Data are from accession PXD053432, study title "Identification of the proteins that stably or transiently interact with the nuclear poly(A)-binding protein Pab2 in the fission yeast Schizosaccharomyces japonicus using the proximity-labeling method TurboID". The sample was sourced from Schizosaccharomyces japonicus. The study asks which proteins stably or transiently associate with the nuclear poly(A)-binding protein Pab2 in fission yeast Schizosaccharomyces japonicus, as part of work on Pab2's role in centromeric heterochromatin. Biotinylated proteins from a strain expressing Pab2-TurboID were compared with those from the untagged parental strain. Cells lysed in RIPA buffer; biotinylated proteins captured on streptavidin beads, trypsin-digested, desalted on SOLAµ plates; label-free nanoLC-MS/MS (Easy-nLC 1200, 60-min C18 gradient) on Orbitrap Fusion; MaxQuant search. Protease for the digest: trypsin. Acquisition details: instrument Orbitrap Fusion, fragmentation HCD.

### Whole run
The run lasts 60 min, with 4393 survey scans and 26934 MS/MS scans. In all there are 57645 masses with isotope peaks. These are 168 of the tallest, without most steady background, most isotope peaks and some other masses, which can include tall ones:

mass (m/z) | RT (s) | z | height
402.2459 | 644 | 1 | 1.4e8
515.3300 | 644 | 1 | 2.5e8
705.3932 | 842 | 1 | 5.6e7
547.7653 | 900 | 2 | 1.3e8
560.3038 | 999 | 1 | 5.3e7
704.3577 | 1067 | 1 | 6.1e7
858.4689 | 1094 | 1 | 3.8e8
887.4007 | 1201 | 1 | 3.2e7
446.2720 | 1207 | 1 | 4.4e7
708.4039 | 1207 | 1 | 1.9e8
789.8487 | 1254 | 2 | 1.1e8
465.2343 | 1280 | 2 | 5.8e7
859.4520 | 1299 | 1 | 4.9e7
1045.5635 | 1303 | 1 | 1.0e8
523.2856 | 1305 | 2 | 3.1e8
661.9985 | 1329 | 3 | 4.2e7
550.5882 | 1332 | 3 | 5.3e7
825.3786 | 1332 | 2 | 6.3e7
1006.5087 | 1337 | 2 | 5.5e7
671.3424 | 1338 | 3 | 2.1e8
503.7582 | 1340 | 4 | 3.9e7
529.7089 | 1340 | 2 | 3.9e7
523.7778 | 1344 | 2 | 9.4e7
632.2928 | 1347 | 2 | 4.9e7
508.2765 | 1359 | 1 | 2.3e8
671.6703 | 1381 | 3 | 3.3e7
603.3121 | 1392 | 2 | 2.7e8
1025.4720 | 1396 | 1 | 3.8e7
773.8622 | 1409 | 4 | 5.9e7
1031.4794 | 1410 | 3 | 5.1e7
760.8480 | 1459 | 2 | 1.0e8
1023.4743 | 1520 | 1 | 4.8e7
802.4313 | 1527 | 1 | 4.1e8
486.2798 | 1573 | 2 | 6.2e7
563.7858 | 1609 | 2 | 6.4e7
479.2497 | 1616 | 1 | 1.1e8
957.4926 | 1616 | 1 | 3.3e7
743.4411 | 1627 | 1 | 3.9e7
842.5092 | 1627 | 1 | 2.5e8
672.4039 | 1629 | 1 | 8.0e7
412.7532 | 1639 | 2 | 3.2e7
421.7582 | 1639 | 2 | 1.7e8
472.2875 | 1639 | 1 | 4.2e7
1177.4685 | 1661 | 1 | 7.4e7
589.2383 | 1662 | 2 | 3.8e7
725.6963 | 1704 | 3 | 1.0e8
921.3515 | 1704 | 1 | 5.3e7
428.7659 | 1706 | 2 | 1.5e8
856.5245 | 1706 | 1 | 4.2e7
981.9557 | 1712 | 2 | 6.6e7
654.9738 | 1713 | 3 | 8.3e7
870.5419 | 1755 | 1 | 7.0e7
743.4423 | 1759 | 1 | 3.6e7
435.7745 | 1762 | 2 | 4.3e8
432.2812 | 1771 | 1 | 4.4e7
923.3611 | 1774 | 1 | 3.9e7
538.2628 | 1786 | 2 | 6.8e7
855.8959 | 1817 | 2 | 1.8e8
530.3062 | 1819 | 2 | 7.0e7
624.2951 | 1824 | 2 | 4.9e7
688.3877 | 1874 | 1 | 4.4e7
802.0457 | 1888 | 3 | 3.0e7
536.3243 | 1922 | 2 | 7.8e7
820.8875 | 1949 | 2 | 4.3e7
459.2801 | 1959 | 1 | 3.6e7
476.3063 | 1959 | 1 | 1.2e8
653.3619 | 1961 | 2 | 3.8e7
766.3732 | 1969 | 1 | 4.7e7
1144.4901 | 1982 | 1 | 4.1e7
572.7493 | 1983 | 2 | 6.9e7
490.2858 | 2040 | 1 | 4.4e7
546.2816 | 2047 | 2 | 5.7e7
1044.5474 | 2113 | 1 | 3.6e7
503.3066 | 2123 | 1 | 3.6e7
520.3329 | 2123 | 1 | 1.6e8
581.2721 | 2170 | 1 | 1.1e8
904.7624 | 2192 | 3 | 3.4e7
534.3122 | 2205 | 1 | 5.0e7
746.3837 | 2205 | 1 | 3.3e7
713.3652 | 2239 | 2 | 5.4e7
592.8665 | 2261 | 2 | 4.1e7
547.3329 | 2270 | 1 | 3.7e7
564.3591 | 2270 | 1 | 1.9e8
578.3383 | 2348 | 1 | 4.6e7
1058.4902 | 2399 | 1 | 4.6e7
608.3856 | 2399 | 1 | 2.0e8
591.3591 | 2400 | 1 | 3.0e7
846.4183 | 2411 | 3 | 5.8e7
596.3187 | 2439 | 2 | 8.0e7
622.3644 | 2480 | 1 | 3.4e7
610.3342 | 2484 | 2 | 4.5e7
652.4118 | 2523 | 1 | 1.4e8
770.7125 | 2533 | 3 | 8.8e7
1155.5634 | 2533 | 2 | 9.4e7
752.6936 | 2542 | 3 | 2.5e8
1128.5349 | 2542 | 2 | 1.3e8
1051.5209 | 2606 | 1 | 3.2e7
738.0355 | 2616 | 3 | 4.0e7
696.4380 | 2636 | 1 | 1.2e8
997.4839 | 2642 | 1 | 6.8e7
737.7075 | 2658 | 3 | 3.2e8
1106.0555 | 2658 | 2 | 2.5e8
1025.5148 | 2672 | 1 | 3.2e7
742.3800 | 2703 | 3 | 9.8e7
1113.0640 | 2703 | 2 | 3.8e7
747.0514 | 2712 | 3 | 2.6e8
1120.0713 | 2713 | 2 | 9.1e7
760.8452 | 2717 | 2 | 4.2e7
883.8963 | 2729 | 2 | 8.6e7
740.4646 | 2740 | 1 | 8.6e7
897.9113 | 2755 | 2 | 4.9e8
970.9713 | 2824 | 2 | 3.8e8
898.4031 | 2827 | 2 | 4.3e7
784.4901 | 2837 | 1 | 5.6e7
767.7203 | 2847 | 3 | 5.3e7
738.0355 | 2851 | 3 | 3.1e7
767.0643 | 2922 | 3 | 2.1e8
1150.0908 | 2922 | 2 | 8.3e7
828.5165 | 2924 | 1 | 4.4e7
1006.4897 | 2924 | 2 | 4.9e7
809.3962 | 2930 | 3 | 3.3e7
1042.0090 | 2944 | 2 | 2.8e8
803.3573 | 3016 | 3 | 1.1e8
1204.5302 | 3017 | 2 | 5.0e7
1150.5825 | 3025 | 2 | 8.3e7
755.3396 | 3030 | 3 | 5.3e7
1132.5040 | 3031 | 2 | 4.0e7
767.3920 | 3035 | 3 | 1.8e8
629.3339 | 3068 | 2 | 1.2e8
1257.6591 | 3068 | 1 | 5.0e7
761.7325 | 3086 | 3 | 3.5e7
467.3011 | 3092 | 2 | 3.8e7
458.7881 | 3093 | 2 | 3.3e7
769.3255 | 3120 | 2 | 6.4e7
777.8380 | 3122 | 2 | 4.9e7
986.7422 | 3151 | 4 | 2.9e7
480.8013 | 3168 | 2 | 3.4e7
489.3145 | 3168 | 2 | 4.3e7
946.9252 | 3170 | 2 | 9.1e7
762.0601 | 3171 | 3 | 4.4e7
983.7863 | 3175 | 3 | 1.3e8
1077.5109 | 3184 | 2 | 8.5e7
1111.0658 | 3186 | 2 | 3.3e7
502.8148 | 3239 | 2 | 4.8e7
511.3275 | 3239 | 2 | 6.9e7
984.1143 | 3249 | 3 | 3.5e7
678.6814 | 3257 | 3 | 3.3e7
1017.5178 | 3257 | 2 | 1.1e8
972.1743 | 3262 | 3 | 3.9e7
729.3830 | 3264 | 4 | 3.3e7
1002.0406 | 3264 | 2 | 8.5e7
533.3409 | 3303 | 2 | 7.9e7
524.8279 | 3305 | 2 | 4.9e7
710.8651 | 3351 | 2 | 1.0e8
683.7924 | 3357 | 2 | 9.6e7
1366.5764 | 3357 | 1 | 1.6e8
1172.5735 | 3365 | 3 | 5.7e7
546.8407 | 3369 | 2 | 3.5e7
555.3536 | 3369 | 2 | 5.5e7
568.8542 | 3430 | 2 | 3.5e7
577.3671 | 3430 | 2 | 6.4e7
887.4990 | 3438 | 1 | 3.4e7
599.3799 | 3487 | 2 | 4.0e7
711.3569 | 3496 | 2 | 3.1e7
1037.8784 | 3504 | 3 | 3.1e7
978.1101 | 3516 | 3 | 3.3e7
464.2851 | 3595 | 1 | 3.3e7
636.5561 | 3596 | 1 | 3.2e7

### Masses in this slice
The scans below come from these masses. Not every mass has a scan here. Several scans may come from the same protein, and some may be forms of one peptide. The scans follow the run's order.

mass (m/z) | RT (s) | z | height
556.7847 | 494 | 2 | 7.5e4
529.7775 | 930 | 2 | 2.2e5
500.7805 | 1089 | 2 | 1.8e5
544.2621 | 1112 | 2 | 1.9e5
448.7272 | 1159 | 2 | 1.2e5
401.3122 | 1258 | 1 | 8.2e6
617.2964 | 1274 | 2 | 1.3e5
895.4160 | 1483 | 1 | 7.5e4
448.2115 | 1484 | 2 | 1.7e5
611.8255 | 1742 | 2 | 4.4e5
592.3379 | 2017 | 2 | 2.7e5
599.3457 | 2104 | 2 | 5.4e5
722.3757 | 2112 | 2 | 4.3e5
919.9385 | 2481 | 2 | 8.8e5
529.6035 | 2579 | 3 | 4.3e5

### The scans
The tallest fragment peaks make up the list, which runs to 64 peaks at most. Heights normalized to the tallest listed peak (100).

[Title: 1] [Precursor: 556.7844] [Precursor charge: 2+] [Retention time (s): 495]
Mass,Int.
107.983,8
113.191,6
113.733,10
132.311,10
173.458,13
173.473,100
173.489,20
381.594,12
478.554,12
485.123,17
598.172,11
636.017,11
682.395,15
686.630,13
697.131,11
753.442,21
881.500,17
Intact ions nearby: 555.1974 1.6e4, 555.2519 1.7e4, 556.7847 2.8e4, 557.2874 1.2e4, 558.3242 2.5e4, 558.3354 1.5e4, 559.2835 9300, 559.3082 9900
Fragment annotation:
- 682.395: y6
- 753.442: y7 +A
- 881.500: y8 +Q
Possible peptides:
  C(cam)AQAGQRPPK (confidence 90%)
Protein: Eukaryotic translation initiation factor 3 subunit C (tif303, B6K8A3)

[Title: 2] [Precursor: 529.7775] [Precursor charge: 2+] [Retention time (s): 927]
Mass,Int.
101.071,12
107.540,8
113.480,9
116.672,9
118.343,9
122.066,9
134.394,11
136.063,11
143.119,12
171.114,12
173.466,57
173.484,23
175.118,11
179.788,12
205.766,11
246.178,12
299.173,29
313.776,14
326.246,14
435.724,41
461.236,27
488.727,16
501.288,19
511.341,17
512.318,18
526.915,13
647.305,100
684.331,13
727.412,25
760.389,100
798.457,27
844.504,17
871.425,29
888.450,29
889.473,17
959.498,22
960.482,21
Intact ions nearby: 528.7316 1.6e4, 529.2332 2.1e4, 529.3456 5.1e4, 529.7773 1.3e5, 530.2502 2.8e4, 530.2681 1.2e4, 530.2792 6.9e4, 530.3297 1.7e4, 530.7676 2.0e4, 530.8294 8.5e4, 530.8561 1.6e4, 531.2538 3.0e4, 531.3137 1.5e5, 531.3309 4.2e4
Fragment annotation:
- 461.236: y4
- 647.305: y6 +GE
- 760.389: y7 +L
- 888.450: y8 +Q
- 171.114: b2 +VA
- 299.173: b3 +Q
- 871.425: y8-NH3
- 435.724: y8-H2O(2+)
- 143.119: a2
- 101.071: Q immonium
Possible peptides:
  VAQLGEANEK (confidence 99%)
Protein: Eukaryotic translation initiation factor 3 subunit C (tif303, B6K8A3)

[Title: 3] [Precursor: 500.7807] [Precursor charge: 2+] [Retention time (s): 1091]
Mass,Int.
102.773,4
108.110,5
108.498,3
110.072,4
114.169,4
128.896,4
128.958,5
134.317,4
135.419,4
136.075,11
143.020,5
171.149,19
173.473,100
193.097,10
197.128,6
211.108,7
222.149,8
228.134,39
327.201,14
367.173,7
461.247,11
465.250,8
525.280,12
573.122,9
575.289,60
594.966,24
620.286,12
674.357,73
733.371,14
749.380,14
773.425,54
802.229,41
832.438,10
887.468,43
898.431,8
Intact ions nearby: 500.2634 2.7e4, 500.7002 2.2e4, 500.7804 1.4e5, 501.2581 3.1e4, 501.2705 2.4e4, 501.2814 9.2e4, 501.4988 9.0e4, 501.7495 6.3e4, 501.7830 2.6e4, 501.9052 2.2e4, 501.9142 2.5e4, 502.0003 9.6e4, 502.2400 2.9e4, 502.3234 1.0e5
Fragment annotation:
- 461.247: y4
- 575.289: y5 +N
- 674.357: y6 +V
- 773.425: y7 +V
- 887.468: y8 +N
- 228.134: b2 +IN
- 327.201: b3 +V
- 211.108: b2-NH3
Possible peptides:
  INVVNNTAR (confidence 99%)
Protein: Eukaryotic translation initiation factor 3 subunit C (tif303, B6K8A3)

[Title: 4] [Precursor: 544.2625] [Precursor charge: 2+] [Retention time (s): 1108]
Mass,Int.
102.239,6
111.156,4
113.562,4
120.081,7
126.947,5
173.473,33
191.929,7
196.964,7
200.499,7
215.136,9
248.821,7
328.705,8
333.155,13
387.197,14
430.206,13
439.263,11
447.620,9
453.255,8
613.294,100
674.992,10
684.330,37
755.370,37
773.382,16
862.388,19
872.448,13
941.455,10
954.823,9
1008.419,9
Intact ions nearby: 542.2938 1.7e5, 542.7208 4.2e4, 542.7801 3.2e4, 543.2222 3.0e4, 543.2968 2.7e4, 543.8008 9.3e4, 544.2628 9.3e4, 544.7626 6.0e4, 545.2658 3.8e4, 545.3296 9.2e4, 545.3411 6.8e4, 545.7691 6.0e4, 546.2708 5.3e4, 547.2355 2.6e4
Fragment annotation:
- 387.197: y3 +PDR
- 613.294: y5 +PE
- 684.330: y6 +A
- 755.370: y7 +A
- 333.155: b3 +FGQ
- 120.081: F immonium
Possible peptides:
  FGQAAPEPDR (confidence 90%)
Protein: Eukaryotic translation initiation factor 3 subunit C (tif303, B6K8A3)

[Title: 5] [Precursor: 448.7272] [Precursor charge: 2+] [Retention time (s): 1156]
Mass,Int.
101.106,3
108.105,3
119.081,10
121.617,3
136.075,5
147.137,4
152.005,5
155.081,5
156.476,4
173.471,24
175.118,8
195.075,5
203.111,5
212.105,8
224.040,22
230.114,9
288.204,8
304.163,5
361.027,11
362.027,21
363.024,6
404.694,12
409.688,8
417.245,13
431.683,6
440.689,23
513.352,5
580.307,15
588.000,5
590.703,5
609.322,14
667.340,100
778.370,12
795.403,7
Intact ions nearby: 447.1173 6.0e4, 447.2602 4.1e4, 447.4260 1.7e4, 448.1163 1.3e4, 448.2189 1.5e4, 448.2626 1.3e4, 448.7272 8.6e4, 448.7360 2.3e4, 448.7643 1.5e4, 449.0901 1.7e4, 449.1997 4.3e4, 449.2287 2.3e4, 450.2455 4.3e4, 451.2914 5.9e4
Fragment annotation:
- 175.118: y1 +R
- 304.163: y2 +E
- 417.245: y3 +L
- 580.307: y4 +Y
- 667.340: y5 +S
- 795.403: y6 +Q
- 230.114: b2 +TQ
- 778.370: y6-NH3
- 212.105: b2-H2O
- 136.075: Y immonium
Possible peptides:
  TQSYLER (confidence 99%)
Protein: Eukaryotic translation initiation factor 3 subunit C (tif303, B6K8A3)

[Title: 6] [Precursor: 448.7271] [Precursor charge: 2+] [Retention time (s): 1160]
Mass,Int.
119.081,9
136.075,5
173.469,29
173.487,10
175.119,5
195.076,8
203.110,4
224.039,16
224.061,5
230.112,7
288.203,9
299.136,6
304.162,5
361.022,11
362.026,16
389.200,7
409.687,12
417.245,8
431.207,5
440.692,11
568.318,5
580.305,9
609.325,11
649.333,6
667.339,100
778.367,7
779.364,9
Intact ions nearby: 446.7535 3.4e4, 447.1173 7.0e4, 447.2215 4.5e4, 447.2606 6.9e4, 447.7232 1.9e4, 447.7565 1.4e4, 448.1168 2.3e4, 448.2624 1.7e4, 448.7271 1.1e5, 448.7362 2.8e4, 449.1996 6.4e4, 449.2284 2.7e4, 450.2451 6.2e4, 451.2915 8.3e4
The same precursor as scan 5 and at about the same time. Shared peaks include scan 5's b2, y1, y2, y3, y4 and y5.
Fragment annotation:
- 175.119: y1 +R
- 304.162: y2 +E
- 417.245: y3 +L
- 580.305: y4 +Y
- 667.339: y5 +S
- 230.112: b2 +TQ
- 649.333: y5-H2O
- 778.367: y6-NH3
- 389.200: y6-H2O(2+)
- 299.136: b3-H2O
- 136.075: Y immonium
Possible peptides:
  TQSYLER (confidence 99%)
Protein: Eukaryotic translation initiation factor 3 subunit C (tif303, B6K8A3)

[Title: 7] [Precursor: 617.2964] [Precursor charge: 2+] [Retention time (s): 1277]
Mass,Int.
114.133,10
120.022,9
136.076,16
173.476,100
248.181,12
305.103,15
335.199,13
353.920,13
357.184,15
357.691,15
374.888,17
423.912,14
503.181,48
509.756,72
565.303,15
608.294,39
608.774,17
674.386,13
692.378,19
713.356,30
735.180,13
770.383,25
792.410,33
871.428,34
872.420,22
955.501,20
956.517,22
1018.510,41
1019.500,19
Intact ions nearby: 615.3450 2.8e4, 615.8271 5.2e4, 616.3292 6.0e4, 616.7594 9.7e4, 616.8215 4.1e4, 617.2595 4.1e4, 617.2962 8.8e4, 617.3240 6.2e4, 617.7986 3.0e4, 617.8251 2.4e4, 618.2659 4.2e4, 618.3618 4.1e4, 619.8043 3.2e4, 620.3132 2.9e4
Fragment annotation:
- 713.356: y6
- 357.184: y6(2+)
- 770.383: y7 +G
- 871.428: y8 +T
- 1018.510: y9 +F
- 509.756: y9(2+)
- 608.294: p-H2O(2+)
- 608.774: p-NH3(2+)
Possible peptides:
  QSFTGPPENTR (confidence 75%)
Protein: Eukaryotic translation initiation factor 3 subunit C (tif303, B6K8A3), if the peptide is right

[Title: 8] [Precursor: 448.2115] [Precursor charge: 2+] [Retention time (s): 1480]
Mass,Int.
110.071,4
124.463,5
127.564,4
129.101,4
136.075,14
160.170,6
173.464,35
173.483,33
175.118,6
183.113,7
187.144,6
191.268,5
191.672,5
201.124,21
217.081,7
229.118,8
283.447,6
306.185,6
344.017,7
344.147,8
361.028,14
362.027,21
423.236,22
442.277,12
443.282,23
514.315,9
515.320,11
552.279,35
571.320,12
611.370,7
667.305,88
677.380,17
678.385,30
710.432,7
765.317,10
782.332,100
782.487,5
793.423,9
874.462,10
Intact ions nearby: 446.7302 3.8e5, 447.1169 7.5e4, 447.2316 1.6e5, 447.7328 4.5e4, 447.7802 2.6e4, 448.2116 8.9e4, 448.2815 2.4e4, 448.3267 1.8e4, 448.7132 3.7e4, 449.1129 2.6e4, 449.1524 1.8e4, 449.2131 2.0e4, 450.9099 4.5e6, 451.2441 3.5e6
Fragment annotation:
- 175.118: y1 +R
- 423.236: y3 +FT
- 552.279: y4 +E
- 667.305: y5 +D
- 782.332: y6 +D
- 229.118: b2 +LD
- 344.147: b3 +D
- 201.124: a2
Possible peptides:
  LDDEFTR (confidence 99%)
Protein: Eukaryotic translation initiation factor 3 subunit C (tif303, B6K8A3)

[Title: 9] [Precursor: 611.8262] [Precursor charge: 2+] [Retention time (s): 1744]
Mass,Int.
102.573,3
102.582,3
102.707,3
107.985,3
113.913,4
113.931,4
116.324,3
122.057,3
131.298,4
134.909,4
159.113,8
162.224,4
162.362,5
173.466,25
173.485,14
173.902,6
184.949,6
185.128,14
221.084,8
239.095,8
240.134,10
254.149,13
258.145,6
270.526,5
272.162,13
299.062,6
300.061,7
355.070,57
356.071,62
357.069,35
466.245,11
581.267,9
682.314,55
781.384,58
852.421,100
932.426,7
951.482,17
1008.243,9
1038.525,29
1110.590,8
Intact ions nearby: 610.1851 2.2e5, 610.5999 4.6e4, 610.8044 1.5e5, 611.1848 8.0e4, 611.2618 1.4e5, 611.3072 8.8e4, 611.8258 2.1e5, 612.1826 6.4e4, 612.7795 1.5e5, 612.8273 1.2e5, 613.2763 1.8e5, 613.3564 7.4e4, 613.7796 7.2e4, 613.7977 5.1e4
Fragment annotation:
- 466.245: y3 +YQR
- 581.267: y4 +D
- 682.314: y5 +T
- 781.384: y6 +V
- 852.421: y7 +A
- 951.482: y8 +V
- 1038.525: y9 +S
- 185.128: b2 +LA
- 272.162: b3 +S
- 254.149: b3-H2O
- 240.134: ASV-H2O internal
- 258.145: ASV internal
Possible peptides:
  LASVAVTDYQR (confidence 99%)
Protein: Eukaryotic translation initiation factor 3 subunit C (tif303, B6K8A3)

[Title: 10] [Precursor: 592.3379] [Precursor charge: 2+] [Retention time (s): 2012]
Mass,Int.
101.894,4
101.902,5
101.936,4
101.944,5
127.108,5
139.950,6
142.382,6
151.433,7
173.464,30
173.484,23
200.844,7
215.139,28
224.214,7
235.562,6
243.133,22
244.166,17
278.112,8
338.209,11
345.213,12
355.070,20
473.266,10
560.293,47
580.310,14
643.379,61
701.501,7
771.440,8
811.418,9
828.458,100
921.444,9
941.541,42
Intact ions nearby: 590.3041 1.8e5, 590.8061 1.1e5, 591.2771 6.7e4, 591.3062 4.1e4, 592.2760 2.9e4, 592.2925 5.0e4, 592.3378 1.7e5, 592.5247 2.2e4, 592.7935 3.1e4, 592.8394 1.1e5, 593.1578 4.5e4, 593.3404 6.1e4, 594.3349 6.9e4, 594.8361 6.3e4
Fragment annotation:
- 244.166: y2 +PK
- 345.213: y3 +T
- 473.266: y4 +Q
- 643.379: y6 +GI
- 771.440: y7 +Q
- 828.458: y8 +G
- 941.541: y9 +L
- 243.133: b2 +EL
- 338.209: b3-H2O
- 580.310: b6-H2O
- 215.139: a2
Possible peptides:
  ELLGQGIQTPK (confidence 99%)
Protein: Eukaryotic translation initiation factor 3 subunit C (tif303, B6K8A3)

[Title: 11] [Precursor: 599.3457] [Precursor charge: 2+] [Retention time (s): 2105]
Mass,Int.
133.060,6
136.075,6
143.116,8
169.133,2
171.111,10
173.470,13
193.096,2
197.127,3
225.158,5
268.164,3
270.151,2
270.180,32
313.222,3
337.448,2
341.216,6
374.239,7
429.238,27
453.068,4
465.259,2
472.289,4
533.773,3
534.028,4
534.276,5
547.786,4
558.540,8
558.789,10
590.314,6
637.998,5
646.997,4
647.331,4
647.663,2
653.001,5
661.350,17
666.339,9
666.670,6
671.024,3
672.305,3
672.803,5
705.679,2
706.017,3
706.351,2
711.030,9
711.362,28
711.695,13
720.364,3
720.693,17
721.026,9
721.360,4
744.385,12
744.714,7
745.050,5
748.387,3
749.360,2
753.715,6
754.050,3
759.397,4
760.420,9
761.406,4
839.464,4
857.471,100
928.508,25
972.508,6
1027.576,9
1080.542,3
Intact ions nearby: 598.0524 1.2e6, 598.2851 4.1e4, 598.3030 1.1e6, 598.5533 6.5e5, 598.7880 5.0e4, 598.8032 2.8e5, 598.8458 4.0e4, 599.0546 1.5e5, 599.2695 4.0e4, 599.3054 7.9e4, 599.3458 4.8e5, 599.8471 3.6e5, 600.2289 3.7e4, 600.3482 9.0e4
Fragment annotation:
- 374.239: y4
- 590.314: y6 +TD
- 661.350: y7 +A
- 760.420: y8 +V
- 857.471: y9 +P
- 429.238: y9(2+)
- 928.508: y10 +A
- 1027.576: y11 +V
- 171.111: b2 +GI
- 270.180: b3 +V
- 341.216: b4 +A
- 839.464: y9-H2O
- 143.116: a2
- 313.222: a4
- 169.133: PV-CO internal
- 197.127: PV internal
- 268.164: VAP internal
Possible peptides:
  GIVAPVATDGLGK (confidence 99%)
Protein: Eukaryotic translation initiation factor 3 subunit C (tif303, B6K8A3)

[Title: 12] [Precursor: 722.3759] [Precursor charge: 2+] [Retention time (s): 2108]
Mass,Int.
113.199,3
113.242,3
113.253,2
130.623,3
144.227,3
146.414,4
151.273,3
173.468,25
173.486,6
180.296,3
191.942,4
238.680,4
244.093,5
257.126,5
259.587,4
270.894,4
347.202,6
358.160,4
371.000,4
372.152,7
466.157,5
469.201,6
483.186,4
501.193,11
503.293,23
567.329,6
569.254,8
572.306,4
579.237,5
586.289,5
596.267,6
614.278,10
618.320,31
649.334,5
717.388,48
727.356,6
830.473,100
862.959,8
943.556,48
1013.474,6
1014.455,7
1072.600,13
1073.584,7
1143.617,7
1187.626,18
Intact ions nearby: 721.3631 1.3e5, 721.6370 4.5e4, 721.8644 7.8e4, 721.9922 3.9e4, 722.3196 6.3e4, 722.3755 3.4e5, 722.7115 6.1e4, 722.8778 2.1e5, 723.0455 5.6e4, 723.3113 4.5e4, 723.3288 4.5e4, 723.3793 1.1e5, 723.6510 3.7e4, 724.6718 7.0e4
Fragment annotation:
- 347.202: y3 +ATR
- 503.293: y5 +GV
- 618.320: y6 +D
- 717.388: y7 +V
- 830.473: y8 +I
- 943.556: y9 +I
- 1072.600: y10 +E
- 1187.626: y11 +D
- 257.126: b3 +AGQ
- 372.152: b4 +D
- 501.193: b5 +E
- 614.278: b6 +I
- 727.356: b7 +I
- 649.334: y12-H2O(2+)
- 483.186: b5-H2O
- 596.267: b6-H2O
- 244.093: QD internal
- 358.160: DEI internal
Possible peptides:
  AGQDEIIVDGVATR (confidence 99%)
Protein: Eukaryotic translation initiation factor 3 subunit C (tif303, B6K8A3)

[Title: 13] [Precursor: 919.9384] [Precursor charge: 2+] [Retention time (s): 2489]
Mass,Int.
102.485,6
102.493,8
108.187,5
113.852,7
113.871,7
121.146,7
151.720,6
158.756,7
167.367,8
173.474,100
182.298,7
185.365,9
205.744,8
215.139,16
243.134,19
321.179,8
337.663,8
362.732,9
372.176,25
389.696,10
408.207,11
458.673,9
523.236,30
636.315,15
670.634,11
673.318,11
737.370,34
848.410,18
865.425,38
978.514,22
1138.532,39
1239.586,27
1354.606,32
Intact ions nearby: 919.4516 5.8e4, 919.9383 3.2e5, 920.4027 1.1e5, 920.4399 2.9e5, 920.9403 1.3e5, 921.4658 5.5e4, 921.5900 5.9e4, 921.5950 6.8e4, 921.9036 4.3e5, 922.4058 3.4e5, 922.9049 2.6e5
Fragment annotation:
- 321.179: y3 +SSK
- 408.207: y4 +S
- 523.236: y5 +D
- 636.315: y6 +I
- 737.370: y7 +T
- 865.425: y8 +Q
- 978.514: y9 +I
- 1138.532: y10 +C(cam)
- 1239.586: y11 +T
- 1354.606: y12 +D
- 243.134: b2 +LE
- 372.176: b3 +E
- 848.410: y8-NH3
- 215.139: a2
Possible peptides:
  LEELDTC(cam)IQTIDSSSK (confidence 99%)
Protein: Eukaryotic translation initiation factor 3 subunit C (tif303, B6K8A3)

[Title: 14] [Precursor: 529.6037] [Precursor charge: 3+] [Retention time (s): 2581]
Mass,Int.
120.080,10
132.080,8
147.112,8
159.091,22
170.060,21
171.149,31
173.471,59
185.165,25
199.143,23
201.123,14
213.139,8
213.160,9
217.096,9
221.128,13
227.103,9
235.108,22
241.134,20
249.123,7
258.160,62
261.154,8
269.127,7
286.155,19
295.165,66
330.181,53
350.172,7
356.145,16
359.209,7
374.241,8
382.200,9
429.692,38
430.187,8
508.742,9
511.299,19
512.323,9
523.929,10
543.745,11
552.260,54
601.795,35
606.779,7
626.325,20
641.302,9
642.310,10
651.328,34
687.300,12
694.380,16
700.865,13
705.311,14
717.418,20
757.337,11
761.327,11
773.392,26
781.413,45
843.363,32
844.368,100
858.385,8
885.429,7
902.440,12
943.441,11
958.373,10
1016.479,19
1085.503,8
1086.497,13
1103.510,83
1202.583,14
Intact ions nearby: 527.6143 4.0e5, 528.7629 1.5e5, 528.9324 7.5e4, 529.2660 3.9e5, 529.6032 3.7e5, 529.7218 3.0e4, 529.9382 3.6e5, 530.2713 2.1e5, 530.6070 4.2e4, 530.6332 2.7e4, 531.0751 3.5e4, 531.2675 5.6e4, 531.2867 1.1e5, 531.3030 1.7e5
Fragment annotation:
- 147.112: y1 +K
- 261.154: y2 +N
- 374.241: y3 +L
- 511.299: y4 +H
- 626.325: y5 +D
- 773.392: y6 +F
- 902.440: y7 +E
- 1016.479: y8 +N
- 508.742: y8(2+)
- 1103.510: y9 +S
- 552.260: y9(2+)
- 1202.583: y10 +V
- 601.795: y10(2+)
- 651.328: y11(2+) +V
- 700.865: y12(2+) +V
- 286.155: b2 +WV
- 1085.503: y9-H2O
- 1086.497: y9-NH3
- 543.745: y9-NH3(2+)
- 258.160: a2
- 523.929: p-NH3(3+)
- 120.080: F immonium
- 159.091: W immonium
Possible peptides:
  WVVVSNEFDHLNK (confidence 99%)
Protein: Eukaryotic translation initiation factor 3 subunit C (tif303, B6K8A3)

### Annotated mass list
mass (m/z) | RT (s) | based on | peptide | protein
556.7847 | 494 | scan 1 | C(cam)AQAGQRPPK | tif303
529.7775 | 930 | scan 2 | VAQLGEANEK | tif303
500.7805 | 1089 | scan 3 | INVVNNTAR | tif303
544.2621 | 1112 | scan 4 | FGQAAPEPDR | tif303
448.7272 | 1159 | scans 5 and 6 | TQSYLER | tif303
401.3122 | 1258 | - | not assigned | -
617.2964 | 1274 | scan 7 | QSFTGPPENTR (uncertain) | tif303, if the peptide is right
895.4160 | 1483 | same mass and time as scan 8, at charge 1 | LDDEFTR | tif303
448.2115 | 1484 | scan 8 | LDDEFTR | tif303
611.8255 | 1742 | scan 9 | LASVAVTDYQR | tif303
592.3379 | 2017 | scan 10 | ELLGQGIQTPK | tif303
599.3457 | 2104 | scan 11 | GIVAPVATDGLGK | tif303
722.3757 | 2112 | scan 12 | AGQDEIIVDGVATR | tif303
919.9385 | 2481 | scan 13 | LEELDTC(cam)IQTIDSSSK | tif303
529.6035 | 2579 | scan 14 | WVVVSNEFDHLNK | tif303

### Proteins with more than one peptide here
- Scans 1, 2, 3, 4, 5, 6, 8, 9, 10, 11, 12, 13 and 14: 12 peptides of Eukaryotic translation initiation factor 3 subunit C (tif303, B6K8A3). These scans cover residues 165-180, 184-196, 201-210, 286-312, 349-359, 443-449, 478-493, 637-657 and 855-864 of its 907 residues. Scan 7 may belong here too.